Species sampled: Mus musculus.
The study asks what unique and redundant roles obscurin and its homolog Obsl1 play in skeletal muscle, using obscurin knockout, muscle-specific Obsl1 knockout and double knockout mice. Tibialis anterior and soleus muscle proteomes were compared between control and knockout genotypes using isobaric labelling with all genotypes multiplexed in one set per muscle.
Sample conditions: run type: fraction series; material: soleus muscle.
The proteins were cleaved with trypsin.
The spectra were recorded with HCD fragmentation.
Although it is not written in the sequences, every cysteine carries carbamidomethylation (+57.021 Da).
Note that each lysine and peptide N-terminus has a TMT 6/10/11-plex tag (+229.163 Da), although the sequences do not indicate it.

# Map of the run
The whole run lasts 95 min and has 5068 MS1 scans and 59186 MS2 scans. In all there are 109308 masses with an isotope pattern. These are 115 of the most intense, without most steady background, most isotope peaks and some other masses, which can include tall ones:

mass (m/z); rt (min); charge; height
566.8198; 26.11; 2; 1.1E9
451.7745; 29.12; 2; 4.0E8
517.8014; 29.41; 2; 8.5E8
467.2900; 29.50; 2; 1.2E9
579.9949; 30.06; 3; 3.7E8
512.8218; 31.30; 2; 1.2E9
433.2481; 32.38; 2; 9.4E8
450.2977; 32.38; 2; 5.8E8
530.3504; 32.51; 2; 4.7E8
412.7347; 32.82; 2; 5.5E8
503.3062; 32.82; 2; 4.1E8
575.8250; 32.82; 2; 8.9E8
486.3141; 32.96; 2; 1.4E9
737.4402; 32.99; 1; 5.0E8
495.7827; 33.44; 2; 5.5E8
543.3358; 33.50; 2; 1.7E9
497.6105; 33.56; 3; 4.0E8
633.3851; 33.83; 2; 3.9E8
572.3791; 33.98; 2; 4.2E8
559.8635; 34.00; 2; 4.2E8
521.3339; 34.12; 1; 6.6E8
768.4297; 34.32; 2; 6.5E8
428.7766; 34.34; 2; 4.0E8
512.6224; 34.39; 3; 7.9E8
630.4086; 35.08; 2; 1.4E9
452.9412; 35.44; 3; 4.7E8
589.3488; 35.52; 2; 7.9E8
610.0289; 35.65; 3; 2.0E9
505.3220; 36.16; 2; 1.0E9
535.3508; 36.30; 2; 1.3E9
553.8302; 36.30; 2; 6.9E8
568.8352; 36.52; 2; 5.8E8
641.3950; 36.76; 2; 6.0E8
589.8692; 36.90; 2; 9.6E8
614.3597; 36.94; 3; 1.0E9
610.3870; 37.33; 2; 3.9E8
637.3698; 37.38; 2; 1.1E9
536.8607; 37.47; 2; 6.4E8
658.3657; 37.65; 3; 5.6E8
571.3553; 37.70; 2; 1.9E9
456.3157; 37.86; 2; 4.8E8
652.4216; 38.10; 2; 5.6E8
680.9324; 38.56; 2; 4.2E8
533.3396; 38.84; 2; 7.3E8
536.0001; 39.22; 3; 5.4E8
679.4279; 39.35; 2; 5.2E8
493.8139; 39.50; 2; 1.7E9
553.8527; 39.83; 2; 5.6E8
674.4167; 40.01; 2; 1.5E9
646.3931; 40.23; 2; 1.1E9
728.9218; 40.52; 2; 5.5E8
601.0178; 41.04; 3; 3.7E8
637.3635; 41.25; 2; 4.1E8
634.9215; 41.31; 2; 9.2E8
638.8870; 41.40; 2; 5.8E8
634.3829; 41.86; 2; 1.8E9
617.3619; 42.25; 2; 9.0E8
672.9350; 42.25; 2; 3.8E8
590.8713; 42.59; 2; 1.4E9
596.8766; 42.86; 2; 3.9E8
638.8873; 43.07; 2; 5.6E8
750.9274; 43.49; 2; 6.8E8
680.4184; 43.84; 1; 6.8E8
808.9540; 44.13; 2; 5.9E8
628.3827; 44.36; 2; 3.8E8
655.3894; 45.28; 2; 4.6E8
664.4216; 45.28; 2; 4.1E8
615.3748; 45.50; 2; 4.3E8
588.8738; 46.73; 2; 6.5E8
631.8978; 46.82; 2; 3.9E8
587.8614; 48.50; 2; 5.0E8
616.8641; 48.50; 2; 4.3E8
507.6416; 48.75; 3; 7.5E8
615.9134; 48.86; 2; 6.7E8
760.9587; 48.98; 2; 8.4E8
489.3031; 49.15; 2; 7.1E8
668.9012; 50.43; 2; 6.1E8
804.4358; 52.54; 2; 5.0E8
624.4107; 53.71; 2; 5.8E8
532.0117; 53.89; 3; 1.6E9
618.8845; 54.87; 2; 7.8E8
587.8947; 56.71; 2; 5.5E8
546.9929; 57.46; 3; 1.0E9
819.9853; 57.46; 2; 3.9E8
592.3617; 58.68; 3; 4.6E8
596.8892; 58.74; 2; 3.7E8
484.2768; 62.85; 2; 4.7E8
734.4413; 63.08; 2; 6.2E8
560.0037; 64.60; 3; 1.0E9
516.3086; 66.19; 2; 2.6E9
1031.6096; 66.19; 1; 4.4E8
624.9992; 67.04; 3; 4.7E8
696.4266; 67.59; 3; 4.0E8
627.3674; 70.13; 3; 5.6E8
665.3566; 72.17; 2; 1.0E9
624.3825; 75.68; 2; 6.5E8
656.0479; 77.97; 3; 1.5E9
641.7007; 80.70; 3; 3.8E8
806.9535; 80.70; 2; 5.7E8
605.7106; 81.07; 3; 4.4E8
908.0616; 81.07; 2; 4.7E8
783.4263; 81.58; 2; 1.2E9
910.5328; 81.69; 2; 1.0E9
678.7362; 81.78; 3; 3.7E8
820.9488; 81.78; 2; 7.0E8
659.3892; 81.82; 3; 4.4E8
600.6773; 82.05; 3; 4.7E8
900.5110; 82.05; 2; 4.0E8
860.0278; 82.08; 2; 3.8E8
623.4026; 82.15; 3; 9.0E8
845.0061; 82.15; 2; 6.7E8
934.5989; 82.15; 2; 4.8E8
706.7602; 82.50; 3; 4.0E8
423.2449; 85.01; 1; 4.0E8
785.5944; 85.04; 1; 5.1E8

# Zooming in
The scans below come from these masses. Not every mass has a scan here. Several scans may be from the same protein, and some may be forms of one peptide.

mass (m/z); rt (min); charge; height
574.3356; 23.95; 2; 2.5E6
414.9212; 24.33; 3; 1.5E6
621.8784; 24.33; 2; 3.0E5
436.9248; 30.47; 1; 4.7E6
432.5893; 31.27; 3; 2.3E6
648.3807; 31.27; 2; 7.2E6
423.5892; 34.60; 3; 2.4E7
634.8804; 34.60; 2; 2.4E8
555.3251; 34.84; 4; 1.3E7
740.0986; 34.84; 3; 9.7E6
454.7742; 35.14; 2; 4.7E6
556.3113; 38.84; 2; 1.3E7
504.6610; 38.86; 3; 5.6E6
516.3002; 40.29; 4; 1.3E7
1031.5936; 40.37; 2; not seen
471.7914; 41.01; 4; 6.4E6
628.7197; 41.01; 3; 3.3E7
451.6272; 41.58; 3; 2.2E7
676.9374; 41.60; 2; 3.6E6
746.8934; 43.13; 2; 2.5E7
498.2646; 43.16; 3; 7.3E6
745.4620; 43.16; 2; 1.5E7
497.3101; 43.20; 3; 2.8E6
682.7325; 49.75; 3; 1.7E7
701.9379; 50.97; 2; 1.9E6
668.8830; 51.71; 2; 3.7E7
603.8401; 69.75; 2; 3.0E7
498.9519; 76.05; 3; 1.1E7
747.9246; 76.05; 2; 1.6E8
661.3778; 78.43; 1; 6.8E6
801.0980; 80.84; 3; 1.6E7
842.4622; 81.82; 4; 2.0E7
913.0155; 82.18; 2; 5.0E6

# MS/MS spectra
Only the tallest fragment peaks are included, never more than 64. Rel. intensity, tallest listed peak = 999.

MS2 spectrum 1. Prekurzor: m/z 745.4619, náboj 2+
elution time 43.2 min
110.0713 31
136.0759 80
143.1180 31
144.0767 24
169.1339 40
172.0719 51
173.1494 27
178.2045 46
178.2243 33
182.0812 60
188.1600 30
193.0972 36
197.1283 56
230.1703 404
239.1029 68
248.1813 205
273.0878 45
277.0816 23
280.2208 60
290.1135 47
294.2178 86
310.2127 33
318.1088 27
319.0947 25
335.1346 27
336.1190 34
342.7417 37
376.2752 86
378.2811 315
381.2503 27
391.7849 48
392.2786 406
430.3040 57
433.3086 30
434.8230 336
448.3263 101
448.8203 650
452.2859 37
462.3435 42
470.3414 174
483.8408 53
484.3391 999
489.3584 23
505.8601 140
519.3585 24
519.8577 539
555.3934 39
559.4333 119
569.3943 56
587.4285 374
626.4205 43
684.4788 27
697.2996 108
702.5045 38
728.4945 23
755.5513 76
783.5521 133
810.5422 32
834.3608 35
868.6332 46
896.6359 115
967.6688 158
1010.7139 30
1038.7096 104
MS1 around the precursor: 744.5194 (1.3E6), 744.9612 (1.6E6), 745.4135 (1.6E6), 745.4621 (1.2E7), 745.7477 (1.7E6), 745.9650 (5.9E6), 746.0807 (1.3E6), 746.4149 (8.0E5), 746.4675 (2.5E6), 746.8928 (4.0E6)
Candidates, best first:
#1 KPVIAAVNGY [very high]
Source protein: Enoyl-CoA hydratase, mitochondrial (Echs1, Q8BH95)
Interpreted peaks: 484.3391 = b5(2+), 519.8577 = b6(2+), 230.1703 = cleaved tag, 587.4285 = b1, 967.6688 = b5, 783.5521 = b3, 559.4333 = a1, 896.6359 = b4, 1038.7096 = b6, 136.0759 = imm. Y, 755.5513 = a3, 239.1029 = y2, 182.0812 = y1, 569.3943 = b7(2+), 197.1283 = int. PV, 172.0719 = int. NG, 868.6332 = a4, 626.4205 = b8(2+), 169.1339 = int. PV-CO, 452.2859 = int. PVIAA, 336.1190 = y3-NH3, 310.2127 = int. PVI, 1010.7139 = a6, 335.1346 = y3-H2O, 381.2503 = int. PVIA, 684.4788 = b2, 144.0767 = int. NG-CO

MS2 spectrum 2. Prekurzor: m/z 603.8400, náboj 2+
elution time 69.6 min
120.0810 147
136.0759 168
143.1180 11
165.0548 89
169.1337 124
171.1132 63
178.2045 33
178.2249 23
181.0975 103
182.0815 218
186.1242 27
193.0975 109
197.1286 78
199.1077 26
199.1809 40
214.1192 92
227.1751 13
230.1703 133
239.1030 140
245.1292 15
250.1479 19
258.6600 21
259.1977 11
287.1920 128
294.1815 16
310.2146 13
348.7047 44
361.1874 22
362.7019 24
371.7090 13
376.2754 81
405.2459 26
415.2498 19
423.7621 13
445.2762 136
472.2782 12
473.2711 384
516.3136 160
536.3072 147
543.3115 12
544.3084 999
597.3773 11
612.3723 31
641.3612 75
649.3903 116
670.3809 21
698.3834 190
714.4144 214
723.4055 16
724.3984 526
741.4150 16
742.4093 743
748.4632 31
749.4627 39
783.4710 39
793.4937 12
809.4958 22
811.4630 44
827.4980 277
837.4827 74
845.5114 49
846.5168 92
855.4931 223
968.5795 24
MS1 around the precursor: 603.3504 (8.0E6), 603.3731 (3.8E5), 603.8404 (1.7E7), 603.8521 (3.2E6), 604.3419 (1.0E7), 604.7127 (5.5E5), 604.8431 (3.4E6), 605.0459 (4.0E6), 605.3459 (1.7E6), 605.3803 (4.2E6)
Candidates, best first:
#1 GWAPTLIGY [very high]
Source protein: Solute carrier family 25 member 3 (Slc25a3, Q8VEM8)
Interpreted peaks: 544.3084 = b3, 742.4093 = b5, 724.3984 = b5-H2O, 473.2711 = b2, 827.4980 = a6, 855.4931 = b6, 182.0815 = y1, 714.4144 = a5, 136.0759 = imm. Y, 516.3136 = a3, 239.1030 = y2, 445.2762 = a2, 230.1703 = cleaved tag, 287.1920 = b1, 181.0975 = int. PT-H2O, 641.3612 = b4, 837.4827 = b6-H2O, 171.1132 = int. IG, 199.1809 = int. LI-CO, 199.1077 = int. PT, 968.5795 = b7, 227.1751 = int. LI, 143.1180 = int. IG-CO, 259.1977 = a1

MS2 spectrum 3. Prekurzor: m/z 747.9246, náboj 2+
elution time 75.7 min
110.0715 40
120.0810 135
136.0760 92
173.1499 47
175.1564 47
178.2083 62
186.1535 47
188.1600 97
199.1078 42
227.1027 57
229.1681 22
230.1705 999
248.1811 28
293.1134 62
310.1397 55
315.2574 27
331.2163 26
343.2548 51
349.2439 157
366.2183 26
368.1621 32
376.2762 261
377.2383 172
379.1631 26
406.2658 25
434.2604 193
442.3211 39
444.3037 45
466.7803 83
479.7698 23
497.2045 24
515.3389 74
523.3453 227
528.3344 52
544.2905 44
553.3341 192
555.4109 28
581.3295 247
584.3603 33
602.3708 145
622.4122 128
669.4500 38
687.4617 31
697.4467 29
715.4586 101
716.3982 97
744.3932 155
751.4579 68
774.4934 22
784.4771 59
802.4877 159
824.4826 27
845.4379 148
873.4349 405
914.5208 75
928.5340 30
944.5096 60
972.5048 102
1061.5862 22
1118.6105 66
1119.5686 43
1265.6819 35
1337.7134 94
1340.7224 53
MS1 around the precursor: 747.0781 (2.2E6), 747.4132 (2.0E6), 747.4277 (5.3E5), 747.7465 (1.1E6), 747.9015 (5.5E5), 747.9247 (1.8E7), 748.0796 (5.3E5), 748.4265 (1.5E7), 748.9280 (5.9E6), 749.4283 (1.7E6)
Candidates, best first:
#1 FGFYEVFK [very high]
Source protein: Solute carrier family 25 member 3 (Slc25a3, Q8VEM8)
Interpreted peaks: 230.1705 = cleaved tag, 873.4349 = b5, 376.2762 = y1, 581.3295 = b3, 523.3453 = y2, 434.2604 = b2, 553.3341 = a3, 377.2383 = b1, 349.2439 = a1, 744.3932 = b4, 845.4379 = a5, 120.0810 = imm. F, 622.4122 = y3, 972.5048 = b6, 716.3982 = a4, 136.0760 = imm. Y, 914.5208 = y5, 751.4579 = y4, 1118.6105 = y7, 293.1134 = int. YE, 944.5096 = a6, 1119.5686 = b7, 368.1621 = int. GFY, 406.2658 = a2, 497.2045 = int. GFYE, 1061.5862 = y6

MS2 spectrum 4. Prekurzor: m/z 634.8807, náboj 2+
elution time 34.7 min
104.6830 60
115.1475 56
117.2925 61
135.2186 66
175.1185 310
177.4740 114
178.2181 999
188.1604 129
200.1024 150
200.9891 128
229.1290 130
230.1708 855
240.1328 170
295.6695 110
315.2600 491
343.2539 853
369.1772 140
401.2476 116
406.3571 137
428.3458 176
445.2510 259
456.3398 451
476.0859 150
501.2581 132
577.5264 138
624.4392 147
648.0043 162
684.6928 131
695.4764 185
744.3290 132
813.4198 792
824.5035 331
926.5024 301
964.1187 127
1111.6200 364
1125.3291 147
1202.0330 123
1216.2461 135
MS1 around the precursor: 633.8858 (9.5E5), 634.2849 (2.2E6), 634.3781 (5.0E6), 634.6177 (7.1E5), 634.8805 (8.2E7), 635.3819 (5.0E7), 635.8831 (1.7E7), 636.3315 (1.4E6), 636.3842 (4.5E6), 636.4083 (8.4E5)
Candidates, best first:
#1 LLPAAEAQAR [very high]
Source protein: Tripartite motif-containing protein 72 (Trim72, Q1XH17)
Interpreted peaks: 230.1708 = cleaved tag, 343.2539 = b1, 813.4198 = y8, 315.2600 = a1, 456.3398 = b2, 824.5035 = b6, 175.1185 = y1, 926.5024 = y9, 445.2510 = y4, 428.3458 = a2, 240.1328 = int. PAA, 200.1024 = int. AQ, 369.1772 = int. PAAE, 229.1290 = y2-NH3

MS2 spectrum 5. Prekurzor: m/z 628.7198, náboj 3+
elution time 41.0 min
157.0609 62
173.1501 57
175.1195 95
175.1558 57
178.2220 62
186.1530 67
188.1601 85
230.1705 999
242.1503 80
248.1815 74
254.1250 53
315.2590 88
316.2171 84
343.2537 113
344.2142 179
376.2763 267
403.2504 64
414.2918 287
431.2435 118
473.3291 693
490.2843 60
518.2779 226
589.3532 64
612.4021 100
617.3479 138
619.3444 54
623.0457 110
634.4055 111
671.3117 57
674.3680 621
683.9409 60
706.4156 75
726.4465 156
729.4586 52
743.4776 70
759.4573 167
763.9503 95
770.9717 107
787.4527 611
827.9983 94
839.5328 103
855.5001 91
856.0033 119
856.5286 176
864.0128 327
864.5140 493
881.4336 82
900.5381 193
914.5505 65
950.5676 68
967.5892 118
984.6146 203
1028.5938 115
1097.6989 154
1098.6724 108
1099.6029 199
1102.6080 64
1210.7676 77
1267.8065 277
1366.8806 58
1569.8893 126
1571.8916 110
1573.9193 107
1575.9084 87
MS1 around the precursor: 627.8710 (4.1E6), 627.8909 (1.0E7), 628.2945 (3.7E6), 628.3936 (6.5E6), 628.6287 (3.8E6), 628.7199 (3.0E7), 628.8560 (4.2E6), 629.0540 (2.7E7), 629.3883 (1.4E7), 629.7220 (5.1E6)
Candidates, best first:
#1 NSSVGLIQLNRPK [very high]
Source protein: Enoyl-CoA hydratase, mitochondrial (Echs1, Q8BH95)
Interpreted peaks: 230.1705 = cleaved tag, 473.3291 = y2, 674.3680 = b5, 787.4527 = b6, 1267.8065 = y9, 376.2763 = y1, 518.2779 = b3, 984.6146 = y6, 900.5381 = b7, 344.2142 = b1, 759.4573 = a6, 726.4465 = y4-NH3, 1097.6989 = y7, 617.3479 = b4, 431.2435 = b2, 967.5892 = y6-NH3, 1028.5938 = b8, 634.4055 = y9(2+), 623.0457 = prec-NH3(3+), 770.9717 = y12(2+), 839.5328 = y5-NH3, 612.4021 = y3-NH3, 316.2171 = a1, 242.1503 = int. IQ, 706.4156 = b11(2+), 743.4776 = y4, 403.2504 = a2, 589.3532 = a4, 683.9409 = y10(2+), 490.2843 = a3, 1366.8806 = y10

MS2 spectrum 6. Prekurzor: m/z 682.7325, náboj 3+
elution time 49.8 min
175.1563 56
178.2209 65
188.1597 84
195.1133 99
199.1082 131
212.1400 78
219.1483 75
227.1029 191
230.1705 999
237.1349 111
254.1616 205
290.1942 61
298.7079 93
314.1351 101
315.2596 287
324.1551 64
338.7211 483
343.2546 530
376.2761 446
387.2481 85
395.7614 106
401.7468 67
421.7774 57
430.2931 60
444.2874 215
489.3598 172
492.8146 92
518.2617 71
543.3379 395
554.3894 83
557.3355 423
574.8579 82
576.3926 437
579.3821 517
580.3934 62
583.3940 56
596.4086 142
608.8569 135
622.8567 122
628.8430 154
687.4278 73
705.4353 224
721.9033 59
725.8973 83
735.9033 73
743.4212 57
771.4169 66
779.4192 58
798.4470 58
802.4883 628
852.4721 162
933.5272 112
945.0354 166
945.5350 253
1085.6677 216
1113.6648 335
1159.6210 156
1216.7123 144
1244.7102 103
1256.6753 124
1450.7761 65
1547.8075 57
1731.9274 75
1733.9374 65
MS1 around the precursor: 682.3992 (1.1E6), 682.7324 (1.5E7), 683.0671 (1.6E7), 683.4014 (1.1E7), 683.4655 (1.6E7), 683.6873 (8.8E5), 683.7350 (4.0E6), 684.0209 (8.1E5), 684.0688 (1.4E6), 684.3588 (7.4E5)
Candidates, best first:
#1 LPRPPPPEMPESLK [very high]
Source protein: Solute carrier family 25 member 3 (Slc25a3, Q8VEM8)
Interpreted peaks: 230.1705 = cleaved tag, 802.4883 = y5, 343.2546 = b1, 579.3821 = b3-NH3, 338.7211 = b4-NH3(2+), 376.2761 = y1, 576.3926 = y3, 557.3355 = b8(2+), 1113.6648 = b8, 315.2596 = a1, 705.4353 = y4, 1085.6677 = a8, 444.2874 = b6(2+), 254.1616 = int. PR, 227.1029 = int. PE, 489.3598 = y2, 852.4721 = y13(2+), 1159.6210 = y8, 628.8430 = y9(2+), 1216.7123 = a9, 596.4086 = b3, 199.1082 = int. PE-CO, 1256.6753 = y9, 622.8567 = b9(2+), 933.5272 = y6, 395.7614 = b5(2+), 1244.7102 = b9, 314.1351 = int. PES, 195.1133 = int. PP, 298.7079 = b3(2+), 492.8146 = b7(2+), 387.2481 = b5-NH3(2+), 725.8973 = y11(2+), 687.4278 = y4-H2O, 735.9033 = b11(2+), 518.2617 = int. PPPPE, 401.7468 = y5(2+), 1450.7761 = y11, 324.1551 = int. PPE, 290.1942 = b3-NH3(2+), 779.4192 = b12(2+)

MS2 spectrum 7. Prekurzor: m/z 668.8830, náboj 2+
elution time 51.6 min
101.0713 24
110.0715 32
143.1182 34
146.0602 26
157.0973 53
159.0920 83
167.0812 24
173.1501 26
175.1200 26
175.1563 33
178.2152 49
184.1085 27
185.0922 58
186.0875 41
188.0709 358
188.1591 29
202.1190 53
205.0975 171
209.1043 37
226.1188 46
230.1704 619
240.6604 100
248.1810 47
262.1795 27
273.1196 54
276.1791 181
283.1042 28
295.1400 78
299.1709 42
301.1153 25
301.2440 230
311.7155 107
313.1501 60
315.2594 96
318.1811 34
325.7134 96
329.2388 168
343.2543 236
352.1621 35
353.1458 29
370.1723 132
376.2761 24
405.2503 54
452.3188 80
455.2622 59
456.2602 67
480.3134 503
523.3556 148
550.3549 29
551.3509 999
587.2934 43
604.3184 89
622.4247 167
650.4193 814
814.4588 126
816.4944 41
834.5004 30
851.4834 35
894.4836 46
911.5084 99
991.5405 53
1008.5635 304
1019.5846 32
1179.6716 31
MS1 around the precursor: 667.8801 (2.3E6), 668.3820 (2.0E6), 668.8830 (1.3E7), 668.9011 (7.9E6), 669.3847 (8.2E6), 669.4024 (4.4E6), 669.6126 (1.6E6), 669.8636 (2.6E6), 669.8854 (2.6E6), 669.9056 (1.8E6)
Candidates, best first:
#1 LHAVPSQGLW [very high]
Source protein: Tripartite motif-containing protein 72 (Trim72, Q1XH17)
Interpreted peaks: 551.3509 = b3, 650.4193 = b4, 230.1704 = cleaved tag, 480.3134 = b2, 343.2543 = b1, 205.0975 = y1, 622.4247 = a4, 523.3556 = a3, 370.1723 = int. PSQG, 315.2594 = a1, 159.0920 = imm. W, 452.3188 = a2, 295.1400 = int. PSQ-H2O, 313.1501 = int. PSQ, 185.0922 = int. PS, 273.1196 = int. SQG, 157.0973 = int. PS-CO, 299.1709 = int. QGL, 816.4944 = b6-H2O, 186.0875 = int. QG, 209.1043 = int. HA, 318.1811 = y2, 1019.5846 = b8, 110.0715 = imm. H, 834.5004 = b6, 101.0713 = imm. Q, 167.0812 = int. PS-H2O

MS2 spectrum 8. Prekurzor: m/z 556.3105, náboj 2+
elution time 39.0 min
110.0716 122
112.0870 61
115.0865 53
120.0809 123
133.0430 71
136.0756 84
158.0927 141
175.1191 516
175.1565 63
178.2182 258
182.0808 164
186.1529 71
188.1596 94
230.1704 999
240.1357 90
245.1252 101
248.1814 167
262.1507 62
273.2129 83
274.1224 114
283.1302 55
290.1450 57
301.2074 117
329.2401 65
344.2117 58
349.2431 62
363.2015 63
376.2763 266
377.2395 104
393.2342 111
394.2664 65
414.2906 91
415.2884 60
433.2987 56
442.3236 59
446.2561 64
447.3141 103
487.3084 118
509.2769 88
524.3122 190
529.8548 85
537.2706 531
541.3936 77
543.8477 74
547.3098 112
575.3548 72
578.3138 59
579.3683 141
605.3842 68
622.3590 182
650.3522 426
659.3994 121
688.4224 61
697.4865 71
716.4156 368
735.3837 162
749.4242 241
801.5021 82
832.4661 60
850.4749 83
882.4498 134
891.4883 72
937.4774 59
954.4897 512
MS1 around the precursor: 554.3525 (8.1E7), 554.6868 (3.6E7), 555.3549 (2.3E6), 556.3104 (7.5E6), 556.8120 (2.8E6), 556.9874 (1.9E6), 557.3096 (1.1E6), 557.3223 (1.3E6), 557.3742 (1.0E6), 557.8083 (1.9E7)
Candidates, best first:
#1 FCLVTSR [very high]
Source protein: Tripartite motif-containing protein 72 (Trim72, Q1XH17)
Interpreted peaks: 230.1704 = cleaved tag, 537.2706 = b2, 175.1191 = y1, 650.3522 = b3, 749.4242 = b4, 622.3590 = a3, 735.3837 = y6, 158.0927 = y1-NH3, 120.0809 = imm. F, 547.3098 = prec-H2O(2+), 377.2395 = b1, 245.1252 = y2-NH3, 509.2769 = a2, 850.4749 = b5, 575.3548 = y5, 133.0430 = imm. C(cam), 363.2015 = y3, 349.2431 = a1, 262.1507 = y2, 112.0870 = imm. R-NH3, 832.4661 = b5-H2O

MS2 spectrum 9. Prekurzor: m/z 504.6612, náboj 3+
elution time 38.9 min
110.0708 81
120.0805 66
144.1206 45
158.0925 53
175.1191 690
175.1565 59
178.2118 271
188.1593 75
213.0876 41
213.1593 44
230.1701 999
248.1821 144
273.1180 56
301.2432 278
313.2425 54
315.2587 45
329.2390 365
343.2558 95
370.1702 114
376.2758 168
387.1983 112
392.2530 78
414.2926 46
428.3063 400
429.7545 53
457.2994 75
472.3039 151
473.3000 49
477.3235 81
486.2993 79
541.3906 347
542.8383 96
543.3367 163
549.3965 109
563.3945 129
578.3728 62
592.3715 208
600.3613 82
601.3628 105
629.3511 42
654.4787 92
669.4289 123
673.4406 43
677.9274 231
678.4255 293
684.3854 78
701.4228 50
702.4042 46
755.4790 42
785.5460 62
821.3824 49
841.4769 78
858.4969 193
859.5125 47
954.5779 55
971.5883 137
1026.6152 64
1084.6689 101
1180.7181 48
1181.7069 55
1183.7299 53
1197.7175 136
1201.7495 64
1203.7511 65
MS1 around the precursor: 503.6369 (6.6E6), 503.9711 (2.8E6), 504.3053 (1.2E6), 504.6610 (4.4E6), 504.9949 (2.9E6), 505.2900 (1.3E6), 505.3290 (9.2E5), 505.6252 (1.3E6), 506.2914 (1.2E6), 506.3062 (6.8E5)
Candidates, best first:
#1 VVLIGGKPDR [very high]
Source protein: Heterogeneous nuclear ribonucleoprotein K (Hnrnpk, P61979)
Interpreted peaks: 230.1701 = cleaved tag, 175.1191 = y1, 428.3063 = b2, 329.2390 = b1, 541.3906 = b3, 301.2432 = a1, 592.3715 = y9(2+), 858.4969 = y6, 971.5883 = y7, 563.3945 = b7(2+), 669.4289 = b9(2+), 370.1702 = y3-NH3, 387.1983 = y3, 1084.6689 = y8, 542.8383 = y8(2+), 654.4787 = b4, 486.2993 = y7(2+), 841.4769 = y6-NH3, 273.1180 = y2-NH3, 158.0925 = y1-NH3, 429.7545 = y6(2+), 1183.7299 = y9, 213.1593 = int. VL, 213.0876 = int. PD

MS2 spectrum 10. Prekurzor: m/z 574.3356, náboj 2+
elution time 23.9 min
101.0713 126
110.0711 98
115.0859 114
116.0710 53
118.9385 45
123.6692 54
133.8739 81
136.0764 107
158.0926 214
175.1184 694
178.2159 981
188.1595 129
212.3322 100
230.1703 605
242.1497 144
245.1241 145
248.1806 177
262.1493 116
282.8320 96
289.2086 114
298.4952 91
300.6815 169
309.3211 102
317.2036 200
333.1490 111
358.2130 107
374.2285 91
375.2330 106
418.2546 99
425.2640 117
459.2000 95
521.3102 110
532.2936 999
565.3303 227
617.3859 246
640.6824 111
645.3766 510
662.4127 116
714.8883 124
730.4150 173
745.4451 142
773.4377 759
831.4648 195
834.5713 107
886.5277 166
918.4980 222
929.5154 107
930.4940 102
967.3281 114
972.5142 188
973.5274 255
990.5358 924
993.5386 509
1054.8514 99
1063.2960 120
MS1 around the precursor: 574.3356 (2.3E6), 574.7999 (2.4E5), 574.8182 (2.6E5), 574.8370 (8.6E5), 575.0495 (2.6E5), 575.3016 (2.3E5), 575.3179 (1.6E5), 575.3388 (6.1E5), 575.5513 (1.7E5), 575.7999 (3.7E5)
Candidates, best first:
#1 STNLQLSR [very high]
Source protein: Tripartite motif-containing protein 72 (Trim72, Q1XH17)
Interpreted peaks: 532.2936 = b3, 773.4377 = b5, 175.1184 = y1, 230.1703 = cleaved tag, 645.3766 = b4, 617.3859 = a4, 565.3303 = prec-H2O(2+), 158.0926 = y1-NH3, 317.2036 = b1, 831.4648 = y7, 730.4150 = y6, 886.5277 = b6, 245.1241 = y2-NH3, 745.4451 = a5, 101.0713 = imm. Q, 262.1493 = y2, 289.2086 = a1, 358.2130 = y3-NH3, 375.2330 = y3, 418.2546 = b2

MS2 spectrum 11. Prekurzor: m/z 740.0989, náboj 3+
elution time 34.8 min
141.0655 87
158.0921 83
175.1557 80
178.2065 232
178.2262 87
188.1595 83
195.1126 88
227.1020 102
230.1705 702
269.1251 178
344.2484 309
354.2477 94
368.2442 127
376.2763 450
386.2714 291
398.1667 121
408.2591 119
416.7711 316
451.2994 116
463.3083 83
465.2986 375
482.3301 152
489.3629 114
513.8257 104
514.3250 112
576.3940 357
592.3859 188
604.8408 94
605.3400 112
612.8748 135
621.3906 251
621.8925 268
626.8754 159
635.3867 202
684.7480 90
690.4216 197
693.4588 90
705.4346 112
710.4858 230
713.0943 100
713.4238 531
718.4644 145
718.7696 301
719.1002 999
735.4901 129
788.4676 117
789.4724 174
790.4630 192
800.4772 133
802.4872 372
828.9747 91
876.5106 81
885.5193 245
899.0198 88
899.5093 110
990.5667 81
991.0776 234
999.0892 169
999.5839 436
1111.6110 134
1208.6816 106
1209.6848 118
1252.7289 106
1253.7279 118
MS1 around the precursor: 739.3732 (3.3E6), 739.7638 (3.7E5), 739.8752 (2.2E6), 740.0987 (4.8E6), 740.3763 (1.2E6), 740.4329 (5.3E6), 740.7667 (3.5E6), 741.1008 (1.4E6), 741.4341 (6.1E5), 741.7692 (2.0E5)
Relative to scan 6, the neutral mass is about 172.10 Da heavier. The peaks in common include that scan's y1, y2, y3, y4 and y5.
Candidates, best first:
#1 RLPRPPPPEM[+15.9949]PESLK [very high]
Source protein: Solute carrier family 25 member 3 (Slc25a3, Q8VEM8)
Interpreted peaks: 230.1705 = cleaved tag, 376.2763 = y1, 465.2986 = b6-NH3(2+), 802.4872 = y5, 576.3940 = y3, 416.7711 = b5-NH3(2+), 718.7696 = prec-CH4SO(3+), 386.2714 = b1, 635.3867 = b9(2+), 626.8754 = b9-NH3(2+), 482.3301 = b2-NH3, 735.4901 = b4-NH3, 368.2442 = b4-NH3(2+), 1253.7279 = b9-NH3+i, 1209.6848 = y9-CH4SO+i, 489.3629 = y2, 514.3250 = b7-NH3(2+)+i, 705.4346 = y4, 1208.6816 = y9-CH4SO, 1252.7289 = b9-NH3, 513.8257 = b7-NH3(2+)

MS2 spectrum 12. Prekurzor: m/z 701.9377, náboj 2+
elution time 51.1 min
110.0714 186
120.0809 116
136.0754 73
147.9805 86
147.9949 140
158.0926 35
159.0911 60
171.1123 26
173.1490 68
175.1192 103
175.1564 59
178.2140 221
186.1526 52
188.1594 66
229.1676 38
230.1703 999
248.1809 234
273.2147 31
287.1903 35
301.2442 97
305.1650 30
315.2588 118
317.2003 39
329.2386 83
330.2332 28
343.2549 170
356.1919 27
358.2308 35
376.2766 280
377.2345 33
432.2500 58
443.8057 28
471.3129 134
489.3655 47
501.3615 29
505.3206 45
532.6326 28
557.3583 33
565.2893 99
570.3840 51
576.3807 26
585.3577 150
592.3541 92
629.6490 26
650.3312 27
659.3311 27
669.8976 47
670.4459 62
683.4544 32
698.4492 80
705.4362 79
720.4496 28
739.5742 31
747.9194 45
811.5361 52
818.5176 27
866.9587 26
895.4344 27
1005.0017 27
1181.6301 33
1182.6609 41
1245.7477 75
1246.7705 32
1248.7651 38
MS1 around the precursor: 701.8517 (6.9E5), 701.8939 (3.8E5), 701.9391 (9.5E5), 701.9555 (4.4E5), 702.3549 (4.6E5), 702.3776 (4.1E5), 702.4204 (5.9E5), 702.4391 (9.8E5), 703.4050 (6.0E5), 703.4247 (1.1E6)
Candidates, best first:
#1 IQNILSEK [very high]
Source protein: Serum paraoxonase/arylesterase 2 (Pon2, Q62086)
Interpreted peaks: 230.1703 = cleaved tag, 376.2766 = y1, 343.2549 = b1, 585.3577 = b3, 471.3129 = b2, 315.2588 = a1, 592.3541 = y3, 698.4492 = b4, 705.4362 = y4, 670.4459 = a4, 811.5361 = b5, 505.3206 = y2, 557.3583 = a3, 356.1919 = int. QNI, 818.5176 = y5

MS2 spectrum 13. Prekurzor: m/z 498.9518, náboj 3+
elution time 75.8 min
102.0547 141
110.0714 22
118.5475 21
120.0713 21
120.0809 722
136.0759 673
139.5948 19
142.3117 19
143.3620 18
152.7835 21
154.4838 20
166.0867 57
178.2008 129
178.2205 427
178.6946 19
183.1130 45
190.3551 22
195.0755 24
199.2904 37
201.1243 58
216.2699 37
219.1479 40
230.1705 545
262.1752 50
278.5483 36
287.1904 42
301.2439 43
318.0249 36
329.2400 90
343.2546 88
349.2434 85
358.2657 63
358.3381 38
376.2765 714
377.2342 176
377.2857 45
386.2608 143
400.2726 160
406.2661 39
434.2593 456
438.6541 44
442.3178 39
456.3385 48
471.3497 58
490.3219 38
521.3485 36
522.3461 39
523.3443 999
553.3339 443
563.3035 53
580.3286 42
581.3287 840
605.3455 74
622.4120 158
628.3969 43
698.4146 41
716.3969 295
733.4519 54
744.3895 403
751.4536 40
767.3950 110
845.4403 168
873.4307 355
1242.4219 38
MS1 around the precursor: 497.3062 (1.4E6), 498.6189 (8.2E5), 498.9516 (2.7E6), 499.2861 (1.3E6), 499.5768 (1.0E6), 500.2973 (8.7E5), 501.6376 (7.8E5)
The same neutral mass as scan 3, at another charge and at about the same time. Shared peaks include that scan's b2, b3, b4, b5, y1, y2, y3 and y4.
Candidates, best first:
#1 FGFYEVFK [very high]
Source protein: Solute carrier family 25 member 3 (Slc25a3, Q8VEM8)
Interpreted peaks: 523.3443 = y2, 581.3287 = b3, 120.0809 = imm. F, 376.2765 = y1, 136.0759 = imm. Y, 230.1705 = cleaved tag, 434.2593 = b2, 553.3339 = a3, 744.3895 = b4, 873.4307 = b5, 716.3969 = a4, 377.2342 = b1, 845.4403 = a5, 622.4120 = y3, 102.0547 = imm. E, 349.2434 = a1, 358.2657 = y1-H2O, 733.4519 = y4-H2O, 262.1752 = y2(2+), 751.4536 = y4, 406.2661 = a2

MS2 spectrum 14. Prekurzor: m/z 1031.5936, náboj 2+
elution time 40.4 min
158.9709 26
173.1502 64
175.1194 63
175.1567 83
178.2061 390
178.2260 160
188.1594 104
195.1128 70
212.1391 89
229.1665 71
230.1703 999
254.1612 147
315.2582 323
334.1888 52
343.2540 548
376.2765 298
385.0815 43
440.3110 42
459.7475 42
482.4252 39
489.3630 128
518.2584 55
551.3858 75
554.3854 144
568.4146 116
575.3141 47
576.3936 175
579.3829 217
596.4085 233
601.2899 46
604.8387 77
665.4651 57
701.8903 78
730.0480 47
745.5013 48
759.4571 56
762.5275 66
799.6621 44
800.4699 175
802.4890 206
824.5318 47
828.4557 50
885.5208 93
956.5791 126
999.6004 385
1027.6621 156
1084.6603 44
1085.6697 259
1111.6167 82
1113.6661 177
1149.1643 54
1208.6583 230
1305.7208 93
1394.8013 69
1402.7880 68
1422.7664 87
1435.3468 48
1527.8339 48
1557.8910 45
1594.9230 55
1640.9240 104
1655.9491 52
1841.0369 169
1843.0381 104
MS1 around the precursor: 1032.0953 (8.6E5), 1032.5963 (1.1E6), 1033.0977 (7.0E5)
Compared with scan 6, this peptide measures about 16.00 Da heavier. The peaks in common include that scan's b1, b3, b8, y1, y2, y3 and y5.
Candidates, best first:
#1 LPRPPPPEM[+15.9949]PESLK [very high]
Source protein: Solute carrier family 25 member 3 (Slc25a3, Q8VEM8)
Interpreted peaks: 230.1703 = cleaved tag, 343.2540 = b1, 999.6004 = prec-CH4SO(2+), 315.2582 = a1, 376.2765 = y1, 1085.6697 = a8, 596.4085 = b3, 579.3829 = b3-NH3, 802.4890 = y5, 1113.6661 = b8, 576.3936 = y3, 489.3630 = y2, 568.4146 = a3, 885.5208 = y6-CH4SO, 1305.7208 = y10-CH4SO, 1111.6167 = y8-CH4SO, 1402.7880 = y11-CH4SO, 518.2584 = int. PPPPE, 440.3110 = b2

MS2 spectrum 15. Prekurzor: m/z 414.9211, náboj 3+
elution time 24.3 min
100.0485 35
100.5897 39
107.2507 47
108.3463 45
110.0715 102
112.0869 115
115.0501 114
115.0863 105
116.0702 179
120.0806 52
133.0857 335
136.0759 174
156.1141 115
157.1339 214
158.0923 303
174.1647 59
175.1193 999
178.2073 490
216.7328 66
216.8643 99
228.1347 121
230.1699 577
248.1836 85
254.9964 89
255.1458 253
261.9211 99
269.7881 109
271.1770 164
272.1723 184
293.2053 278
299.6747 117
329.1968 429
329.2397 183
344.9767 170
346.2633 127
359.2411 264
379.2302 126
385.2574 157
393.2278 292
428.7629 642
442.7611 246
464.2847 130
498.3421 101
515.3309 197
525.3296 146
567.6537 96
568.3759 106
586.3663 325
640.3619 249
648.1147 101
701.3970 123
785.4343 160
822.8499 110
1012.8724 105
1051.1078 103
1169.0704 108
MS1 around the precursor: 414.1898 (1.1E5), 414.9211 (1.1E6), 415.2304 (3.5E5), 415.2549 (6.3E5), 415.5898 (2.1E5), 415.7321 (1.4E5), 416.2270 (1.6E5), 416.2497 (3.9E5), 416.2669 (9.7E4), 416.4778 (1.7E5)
Candidates, best first:
#1 VRGDAGVALR [very high]
Source protein: Tripartite motif-containing protein 72 (Trim72, Q1XH17)
Interpreted peaks: 175.1193 = y1, 230.1699 = cleaved tag, 329.1968 = b4(2+), 586.3663 = y6, 158.0923 = y1-NH3, 393.2278 = b6(2+), 359.2411 = y3, 640.3619 = b4-NH3, 442.7611 = b7(2+), 515.3309 = y5, 329.2397 = b1, 271.1770 = y2-NH3, 525.3296 = b3-NH3, 701.3970 = y7, 228.1347 = int. AGV, 112.0869 = imm. R-NH3

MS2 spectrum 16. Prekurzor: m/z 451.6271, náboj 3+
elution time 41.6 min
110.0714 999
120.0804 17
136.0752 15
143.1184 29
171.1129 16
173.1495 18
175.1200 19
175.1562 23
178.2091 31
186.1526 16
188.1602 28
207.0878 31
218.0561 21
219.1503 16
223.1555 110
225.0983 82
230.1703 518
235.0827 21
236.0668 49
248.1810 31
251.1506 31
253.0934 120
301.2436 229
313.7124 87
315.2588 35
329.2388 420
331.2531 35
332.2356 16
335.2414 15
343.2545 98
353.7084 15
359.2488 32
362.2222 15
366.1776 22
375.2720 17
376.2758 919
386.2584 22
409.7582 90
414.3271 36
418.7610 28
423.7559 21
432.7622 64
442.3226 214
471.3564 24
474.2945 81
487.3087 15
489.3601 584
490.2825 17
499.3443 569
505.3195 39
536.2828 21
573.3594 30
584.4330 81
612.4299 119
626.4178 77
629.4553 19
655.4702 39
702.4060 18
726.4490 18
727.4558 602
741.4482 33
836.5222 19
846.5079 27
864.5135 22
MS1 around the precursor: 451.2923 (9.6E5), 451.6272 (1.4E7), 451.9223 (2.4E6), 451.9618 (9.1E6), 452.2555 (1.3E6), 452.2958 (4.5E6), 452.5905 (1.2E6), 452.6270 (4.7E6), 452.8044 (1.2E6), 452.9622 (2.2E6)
Candidates, best first:
#1 VIGIDHIK [very high]
Source protein: Protein-L-isoaspartate(D-aspartate) O-methyltransferase (Pcmt1, P23506)
Interpreted peaks: 110.0714 = imm. H, 376.2758 = y1, 727.4558 = b5, 489.3601 = y2, 499.3443 = b3, 230.1703 = cleaved tag, 329.2388 = b1, 301.2436 = a1, 442.3226 = b2, 253.0934 = int. DH, 612.4299 = b4, 223.1555 = int. HI-CO, 313.7124 = y3(2+), 225.0983 = int. DH-CO, 584.4330 = a4, 626.4178 = y3, 432.7622 = b6(2+), 414.3271 = a2, 741.4482 = y4, 359.2488 = y1-NH3, 251.1506 = int. HI, 143.1184 = int. IG-CO, 418.7610 = y5-H2O(2+), 846.5079 = b6-H2O, 366.1776 = int. IDH, 864.5135 = b6, 423.7559 = b6-H2O(2+), 836.5222 = y5-H2O, 171.1129 = int. IG, 362.2222 = y4-H2O(2+)

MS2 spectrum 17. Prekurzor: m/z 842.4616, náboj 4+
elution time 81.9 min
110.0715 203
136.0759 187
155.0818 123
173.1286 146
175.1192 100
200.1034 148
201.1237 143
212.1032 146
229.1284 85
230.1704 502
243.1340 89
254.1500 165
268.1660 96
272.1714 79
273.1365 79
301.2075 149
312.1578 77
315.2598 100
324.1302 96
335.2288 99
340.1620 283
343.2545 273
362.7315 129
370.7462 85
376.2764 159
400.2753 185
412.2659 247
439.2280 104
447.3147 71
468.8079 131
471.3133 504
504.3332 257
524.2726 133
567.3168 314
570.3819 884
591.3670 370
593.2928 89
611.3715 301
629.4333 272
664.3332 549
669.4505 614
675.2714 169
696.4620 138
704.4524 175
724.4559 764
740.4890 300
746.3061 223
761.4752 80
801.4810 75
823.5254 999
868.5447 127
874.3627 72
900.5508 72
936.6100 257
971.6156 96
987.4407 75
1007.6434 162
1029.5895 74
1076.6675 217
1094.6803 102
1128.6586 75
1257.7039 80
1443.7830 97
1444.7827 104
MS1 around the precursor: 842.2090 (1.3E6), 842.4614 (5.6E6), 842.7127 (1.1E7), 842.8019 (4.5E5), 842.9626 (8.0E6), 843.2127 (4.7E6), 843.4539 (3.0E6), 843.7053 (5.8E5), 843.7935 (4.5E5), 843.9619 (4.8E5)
Candidates, best first:
#1 AVAVVAQQLLSQGEHYWEVEVGDKPR [very high]
Source protein: Tripartite motif-containing protein 72 (Trim72, Q1XH17)
Interpreted peaks: 570.3819 = b4, 669.4505 = b5, 471.3133 = b3, 230.1704 = cleaved tag, 740.4890 = b6, 629.4333 = y3, 110.0715 = imm. H, 136.0759 = imm. Y, 400.2753 = b2, 301.2075 = b1, 868.5447 = b7, 1444.7827 = y10+i, 175.1192 = y1, 1443.7830 = y10, 324.1302 = int. GEH, 1257.7039 = y9, 272.1714 = y2, 801.4810 = y5, 1128.6586 = y8, 1029.5895 = y7, 900.5508 = y6

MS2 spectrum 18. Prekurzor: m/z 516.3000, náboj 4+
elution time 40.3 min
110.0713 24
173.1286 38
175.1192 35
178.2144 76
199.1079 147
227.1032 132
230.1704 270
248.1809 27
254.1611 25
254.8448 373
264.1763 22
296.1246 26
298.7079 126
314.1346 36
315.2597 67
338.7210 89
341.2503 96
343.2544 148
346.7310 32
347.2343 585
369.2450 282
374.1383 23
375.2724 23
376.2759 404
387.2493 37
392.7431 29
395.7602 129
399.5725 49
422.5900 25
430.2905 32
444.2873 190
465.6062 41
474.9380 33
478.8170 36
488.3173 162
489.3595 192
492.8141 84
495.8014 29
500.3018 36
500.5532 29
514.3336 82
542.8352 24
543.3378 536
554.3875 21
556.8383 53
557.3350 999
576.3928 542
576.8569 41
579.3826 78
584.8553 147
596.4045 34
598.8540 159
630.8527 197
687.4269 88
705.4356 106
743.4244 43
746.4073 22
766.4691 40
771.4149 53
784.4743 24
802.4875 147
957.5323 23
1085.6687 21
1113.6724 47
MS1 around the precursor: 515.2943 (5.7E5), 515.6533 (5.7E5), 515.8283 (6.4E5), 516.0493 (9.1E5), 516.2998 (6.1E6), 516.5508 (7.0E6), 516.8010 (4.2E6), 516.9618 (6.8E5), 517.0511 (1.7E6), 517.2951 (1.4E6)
The same neutral mass as scan 14, at another charge and at about the same time. The peaks in common include scan 14's b1, b3, b8, y1, y2, y3 and y5.
Candidates, best first:
#1 LPRPPPPEM[+15.9949]PESLK [very high]
Source protein: Solute carrier family 25 member 3 (Slc25a3, Q8VEM8)
Interpreted peaks: 557.3350 = b8(2+), 347.2343 = b4(2+), 576.3928 = y3, 376.2759 = y1, 230.1704 = cleaved tag, 630.8527 = b9(2+), 489.3595 = y2, 444.2873 = b6(2+), 343.2544 = b1, 199.1079 = int. PE-CO, 802.4875 = y5, 227.1032 = int. PE, 395.7602 = b5(2+), 298.7079 = b3(2+), 705.4356 = y4, 338.7210 = b4-NH3(2+), 687.4269 = y4-H2O, 492.8141 = b7(2+), 579.3826 = b3-NH3, 315.2597 = a1, 1113.6724 = b8, 387.2493 = b5-NH3(2+), 500.3018 = prec-CH4SO(4+), 314.1346 = int. PES, 596.4045 = b3, 500.5532 = prec-CH4SO(4+)+i, 392.7431 = y5-H2O(2+), 296.1246 = int. PES-H2O, 254.1611 = int. PR, 784.4743 = y5-H2O, 374.1383 = int. PEM[+15.9949], 1085.6687 = a8

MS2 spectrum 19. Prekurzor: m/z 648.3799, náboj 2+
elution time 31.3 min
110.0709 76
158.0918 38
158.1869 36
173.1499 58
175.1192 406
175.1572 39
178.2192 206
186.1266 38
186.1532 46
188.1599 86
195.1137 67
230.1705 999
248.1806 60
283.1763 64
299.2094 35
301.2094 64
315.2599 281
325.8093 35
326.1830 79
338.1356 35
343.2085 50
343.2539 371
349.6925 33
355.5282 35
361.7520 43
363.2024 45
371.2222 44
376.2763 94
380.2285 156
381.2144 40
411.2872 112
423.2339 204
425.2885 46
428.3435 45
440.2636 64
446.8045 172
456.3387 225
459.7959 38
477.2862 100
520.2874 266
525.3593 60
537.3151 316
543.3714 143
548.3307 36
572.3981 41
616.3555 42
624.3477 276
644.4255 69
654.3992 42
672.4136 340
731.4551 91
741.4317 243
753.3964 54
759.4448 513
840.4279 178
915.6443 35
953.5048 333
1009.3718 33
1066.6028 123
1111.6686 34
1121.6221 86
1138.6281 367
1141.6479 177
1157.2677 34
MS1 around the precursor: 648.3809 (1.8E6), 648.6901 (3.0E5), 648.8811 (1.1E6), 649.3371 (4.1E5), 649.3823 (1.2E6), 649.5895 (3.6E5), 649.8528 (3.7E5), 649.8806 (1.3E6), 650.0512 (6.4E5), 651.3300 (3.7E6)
Candidates, best first:
#1 ILSESPPPAR [very high]
Source protein: Tripartite motif-containing protein 72 (Trim72, Q1XH17)
Interpreted peaks: 230.1705 = cleaved tag, 759.4448 = b5, 175.1192 = y1, 343.2539 = b1, 672.4136 = b4, 953.5048 = y9, 537.3151 = y5, 315.2599 = a1, 624.3477 = y6, 520.2874 = y5-NH3, 741.4317 = b5-H2O, 456.3387 = b2, 423.2339 = y4-NH3, 840.4279 = y8, 543.3714 = b3, 731.4551 = a5, 326.1830 = y3-NH3, 195.1137 = int. PP, 440.2636 = y4, 525.3593 = b3-H2O, 753.3964 = y7, 343.2085 = y3, 363.2024 = int. PPPA, 428.3435 = a2, 654.3992 = b4-H2O, 158.0918 = y1-NH3

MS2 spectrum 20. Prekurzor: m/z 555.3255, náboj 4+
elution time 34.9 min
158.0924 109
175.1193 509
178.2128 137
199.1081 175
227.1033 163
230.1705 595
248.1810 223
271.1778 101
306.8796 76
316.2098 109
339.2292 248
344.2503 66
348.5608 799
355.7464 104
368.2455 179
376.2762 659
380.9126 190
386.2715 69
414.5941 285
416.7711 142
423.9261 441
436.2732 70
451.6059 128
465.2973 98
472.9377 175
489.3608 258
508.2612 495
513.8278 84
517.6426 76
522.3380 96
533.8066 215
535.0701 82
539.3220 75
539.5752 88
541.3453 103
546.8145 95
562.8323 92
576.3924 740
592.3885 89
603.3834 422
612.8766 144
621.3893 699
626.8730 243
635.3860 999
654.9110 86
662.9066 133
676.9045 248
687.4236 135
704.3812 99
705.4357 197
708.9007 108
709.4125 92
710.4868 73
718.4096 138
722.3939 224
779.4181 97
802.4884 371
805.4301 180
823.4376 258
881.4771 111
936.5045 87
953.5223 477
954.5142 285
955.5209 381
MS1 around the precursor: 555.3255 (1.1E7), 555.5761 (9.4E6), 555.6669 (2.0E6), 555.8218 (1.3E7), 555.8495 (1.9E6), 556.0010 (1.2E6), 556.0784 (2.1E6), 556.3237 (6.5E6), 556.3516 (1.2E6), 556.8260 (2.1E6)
Same neutral mass as scan 11, in a different charge state and at about the same time. Recurring here: that scan's b1, b9(2+), y1, y2, y3, y4 and y5.
Candidates, best first:
#1 RLPRPPPPEM[+15.9949]PESLK [very high]
Source protein: Solute carrier family 25 member 3 (Slc25a3, Q8VEM8)
Interpreted peaks: 635.3860 = b9(2+), 348.5608 = b7(3+), 576.3924 = y3, 376.2762 = y1, 230.1705 = cleaved tag, 423.9261 = b9(3+), 802.4884 = y5, 489.3608 = y2, 626.8730 = b9-NH3(2+), 705.4357 = y4, 380.9126 = b8(3+), 368.2455 = b4-NH3(2+), 472.9377 = b10(3+), 199.1081 = int. PE-CO, 227.1033 = int. PE, 416.7711 = b5-NH3(2+), 687.4236 = y4-H2O, 316.2098 = b6(3+), 708.9007 = b10(2+), 465.2973 = b6-NH3(2+), 522.3380 = b7(2+), 539.5752 = prec-CH4SO(4+)+i, 513.8278 = b7-NH3(2+), 539.3220 = prec-CH4SO(4+), 386.2715 = b1

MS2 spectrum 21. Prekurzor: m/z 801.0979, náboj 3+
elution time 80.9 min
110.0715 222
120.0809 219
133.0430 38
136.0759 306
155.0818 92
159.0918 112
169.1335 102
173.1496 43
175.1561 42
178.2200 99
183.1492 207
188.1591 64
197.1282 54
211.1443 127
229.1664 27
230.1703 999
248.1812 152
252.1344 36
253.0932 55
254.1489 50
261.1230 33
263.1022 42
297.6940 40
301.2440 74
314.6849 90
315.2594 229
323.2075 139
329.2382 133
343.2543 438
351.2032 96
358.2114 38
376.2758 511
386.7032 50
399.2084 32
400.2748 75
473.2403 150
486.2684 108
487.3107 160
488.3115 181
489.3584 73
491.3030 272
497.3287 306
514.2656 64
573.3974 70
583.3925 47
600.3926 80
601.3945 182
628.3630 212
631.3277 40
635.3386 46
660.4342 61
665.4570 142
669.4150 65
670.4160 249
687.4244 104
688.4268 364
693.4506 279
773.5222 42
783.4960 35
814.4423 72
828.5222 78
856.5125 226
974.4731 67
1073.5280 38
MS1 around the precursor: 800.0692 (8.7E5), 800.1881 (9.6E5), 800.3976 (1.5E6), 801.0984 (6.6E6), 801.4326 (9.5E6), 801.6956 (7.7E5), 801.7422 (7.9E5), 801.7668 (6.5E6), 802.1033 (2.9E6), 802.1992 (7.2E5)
Candidates, best first:
#1 LPGPVYPIFDVCWHDK [very high]
Source protein: Tripartite motif-containing protein 72 (Trim72, Q1XH17)
Interpreted peaks: 230.1703 = cleaved tag, 376.2758 = y1, 343.2543 = b1, 136.0759 = imm. Y, 497.3287 = b3, 693.4506 = b5, 491.3030 = y2, 315.2594 = a1, 856.5125 = b6, 110.0715 = imm. H, 120.0809 = imm. F, 628.3630 = y3, 183.1492 = int. PI-CO, 473.2403 = int. PIFD, 665.4570 = a5, 211.1443 = int. PI, 159.0918 = imm. W, 169.1335 = int. PV-CO, 351.2032 = int. PGPV, 155.0818 = int. PG, 314.6849 = y3(2+), 828.5222 = a6, 814.4423 = y4, 974.4731 = y5, 514.2656 = int. PGPVY, 253.0932 = int. HD, 197.1282 = int. PV, 254.1489 = int. GPV, 263.1022 = int. FD, 133.0430 = imm. C(cam), 358.2114 = int. PIF, 252.1344 = int. PGP, 261.1230 = int. YP, 399.2084 = y4-NH3(2+)

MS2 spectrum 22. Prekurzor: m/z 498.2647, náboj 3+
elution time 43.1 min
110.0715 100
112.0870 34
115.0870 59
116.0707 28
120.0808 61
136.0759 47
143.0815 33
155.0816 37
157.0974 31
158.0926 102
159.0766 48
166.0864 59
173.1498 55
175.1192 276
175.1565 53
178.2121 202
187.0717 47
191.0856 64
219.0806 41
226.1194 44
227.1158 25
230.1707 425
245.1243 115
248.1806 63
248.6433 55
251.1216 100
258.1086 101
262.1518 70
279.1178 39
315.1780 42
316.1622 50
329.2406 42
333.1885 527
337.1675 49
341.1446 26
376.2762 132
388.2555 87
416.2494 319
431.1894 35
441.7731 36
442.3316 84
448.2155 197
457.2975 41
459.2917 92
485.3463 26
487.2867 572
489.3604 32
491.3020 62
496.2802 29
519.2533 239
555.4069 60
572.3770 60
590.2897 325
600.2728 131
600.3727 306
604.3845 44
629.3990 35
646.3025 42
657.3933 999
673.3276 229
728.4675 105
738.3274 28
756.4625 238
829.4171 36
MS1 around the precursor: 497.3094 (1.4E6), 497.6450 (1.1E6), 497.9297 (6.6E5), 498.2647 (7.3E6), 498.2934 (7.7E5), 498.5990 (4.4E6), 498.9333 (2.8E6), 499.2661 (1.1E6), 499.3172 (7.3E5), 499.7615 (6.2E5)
Candidates, best first:
#1 WALGVM[+15.9949]AADASR [very high]
Source protein: Tripartite motif-containing protein 72 (Trim72, Q1XH17)
Interpreted peaks: 657.3933 = b4, 487.2867 = b2, 333.1885 = y3, 230.1707 = cleaved tag, 590.2897 = y6, 416.2494 = b1, 600.3727 = b3, 175.1192 = y1, 519.2533 = y5, 756.4625 = b5, 673.3276 = y7-CH4SO, 448.2155 = y4, 245.1243 = y2-NH3, 728.4675 = a5, 158.0926 = y1-NH3, 258.1086 = int. AAD, 251.1216 = y5-H2O(2+), 459.2917 = a2, 388.2555 = a1, 262.1518 = y2, 191.0856 = int. M[+15.9949]A-CO, 572.3770 = a3, 115.0870 = int. AA-CO, 316.1622 = y3-NH3, 159.0766 = int. AS, 187.0717 = int. AD, 315.1780 = y3-H2O, 219.0806 = int. M[+15.9949]A, 829.4171 = y9-CH4SO, 629.3990 = a4, 431.1894 = y4-NH3, 112.0870 = imm. R-NH3, 143.0815 = int. AA, 157.0974 = int. GV

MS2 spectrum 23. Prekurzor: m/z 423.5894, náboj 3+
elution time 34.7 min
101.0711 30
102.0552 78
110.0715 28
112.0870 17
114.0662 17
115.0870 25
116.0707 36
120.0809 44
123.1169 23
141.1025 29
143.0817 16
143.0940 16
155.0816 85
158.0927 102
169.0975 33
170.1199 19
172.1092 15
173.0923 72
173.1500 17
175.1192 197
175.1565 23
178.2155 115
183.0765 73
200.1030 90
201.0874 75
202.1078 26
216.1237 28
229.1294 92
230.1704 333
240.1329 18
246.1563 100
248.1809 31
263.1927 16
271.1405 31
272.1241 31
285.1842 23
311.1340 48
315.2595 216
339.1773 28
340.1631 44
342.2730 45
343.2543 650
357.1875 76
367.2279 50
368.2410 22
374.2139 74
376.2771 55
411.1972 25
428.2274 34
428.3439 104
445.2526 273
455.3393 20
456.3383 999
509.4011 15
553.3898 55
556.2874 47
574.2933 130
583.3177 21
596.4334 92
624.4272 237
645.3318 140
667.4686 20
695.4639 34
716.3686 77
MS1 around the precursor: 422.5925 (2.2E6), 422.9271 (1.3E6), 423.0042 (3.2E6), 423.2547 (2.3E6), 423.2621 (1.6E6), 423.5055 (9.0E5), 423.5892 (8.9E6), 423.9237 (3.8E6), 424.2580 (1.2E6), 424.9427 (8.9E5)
The same neutral mass as scan 4, in a different charge state and at about the same time. Shared peaks include scan 4's b1, b2, y1 and y4.
Candidates, best first:
#1 LLPAAEAQAR [very high]
Source protein: Tripartite motif-containing protein 72 (Trim72, Q1XH17)
Interpreted peaks: 456.3383 = b2, 343.2543 = b1, 230.1704 = cleaved tag, 445.2526 = y4, 624.4272 = b4, 315.2595 = a1, 175.1192 = y1, 645.3318 = y6, 574.2933 = y5, 428.3439 = a2, 158.0927 = y1-NH3, 246.1563 = y2, 229.1294 = y2-NH3, 596.4334 = a4, 200.1030 = int. AQ, 102.0552 = imm. E, 716.3686 = y7, 357.1875 = y3-NH3, 201.0874 = int. AE, 374.2139 = y3, 183.0765 = int. AE-H2O, 173.0923 = int. AE-CO, 553.3898 = b3, 556.2874 = y5-H2O, 428.2274 = y4-NH3, 695.4639 = b5, 169.0975 = int. PA, 272.1241 = int. AAE, 271.1405 = int. AQA, 101.0711 = imm. Q, 141.1025 = int. PA-CO, 115.0870 = int. AA-CO, 667.4686 = a5, 240.1329 = int. PAA, 112.0870 = imm. R-NH3, 143.0817 = int. AA, 172.1092 = int. AQ-CO

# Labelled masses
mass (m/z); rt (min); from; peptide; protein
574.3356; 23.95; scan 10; STNLQLSR; Trim72
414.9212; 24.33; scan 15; VRGDAGVALR; Trim72
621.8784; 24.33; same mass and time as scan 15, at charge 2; VRGDAGVALR; Trim72
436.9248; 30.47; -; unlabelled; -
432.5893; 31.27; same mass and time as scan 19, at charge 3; ILSESPPPAR; Trim72
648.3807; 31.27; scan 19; ILSESPPPAR; Trim72
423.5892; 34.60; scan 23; LLPAAEAQAR; Trim72
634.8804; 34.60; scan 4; LLPAAEAQAR; Trim72
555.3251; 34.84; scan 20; RLPRPPPPEM[+15.9949]PESLK; Slc25a3
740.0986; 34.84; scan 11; RLPRPPPPEM[+15.9949]PESLK; Slc25a3
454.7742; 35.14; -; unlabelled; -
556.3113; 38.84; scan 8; FCLVTSR; Trim72
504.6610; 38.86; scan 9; VVLIGGKPDR; Hnrnpk
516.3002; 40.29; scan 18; LPRPPPPEM[+15.9949]PESLK; Slc25a3
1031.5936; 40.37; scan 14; LPRPPPPEM[+15.9949]PESLK; Slc25a3
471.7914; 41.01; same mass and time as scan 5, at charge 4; NSSVGLIQLNRPK; Echs1
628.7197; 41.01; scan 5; NSSVGLIQLNRPK; Echs1
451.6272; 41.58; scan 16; VIGIDHIK; Pcmt1
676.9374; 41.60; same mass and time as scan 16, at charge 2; VIGIDHIK; Pcmt1
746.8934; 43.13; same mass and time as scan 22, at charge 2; WALGVM[+15.9949]AADASR; Trim72
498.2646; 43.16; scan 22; WALGVM[+15.9949]AADASR; Trim72
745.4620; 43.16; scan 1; KPVIAAVNGY; Echs1
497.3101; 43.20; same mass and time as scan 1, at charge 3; KPVIAAVNGY; Echs1
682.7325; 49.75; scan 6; LPRPPPPEMPESLK; Slc25a3
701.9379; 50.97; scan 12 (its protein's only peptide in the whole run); IQNILSEK; Pon2 (rests on one peptide)
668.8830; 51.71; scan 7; LHAVPSQGLW; Trim72
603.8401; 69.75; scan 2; GWAPTLIGY; Slc25a3
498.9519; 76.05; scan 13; FGFYEVFK; Slc25a3
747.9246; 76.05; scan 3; FGFYEVFK; Slc25a3
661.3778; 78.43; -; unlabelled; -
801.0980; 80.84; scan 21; LPGPVYPIFDVCWHDK; Trim72
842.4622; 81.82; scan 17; AVAVVAQQLLSQGEHYWEVEVGDKPR; Trim72
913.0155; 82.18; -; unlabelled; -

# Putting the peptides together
- Scans 1 and 5: 2 peptides of Enoyl-CoA hydratase, mitochondrial (Echs1, Q8BH95). These scans cover residues 44-56 and 128-137 of its 290 residues.
- Scans 2, 3, 6, 11, 13, 14, 18 and 20: 4 peptides of Solute carrier family 25 member 3 (Slc25a3, Q8VEM8). These scans cover residues 117-125, 133-140 and 336-350 of its 357 residues.
- Scans 4, 7, 8, 10, 15, 17, 19, 21, 22 and 23: 9 peptides of Tripartite motif-containing protein 72 (Trim72, Q1XH17). These scans cover residues 66-73, 119-128, 197-206, 241-247, 251-260, 331-368, 372-381 and 445-460 of its 477 residues.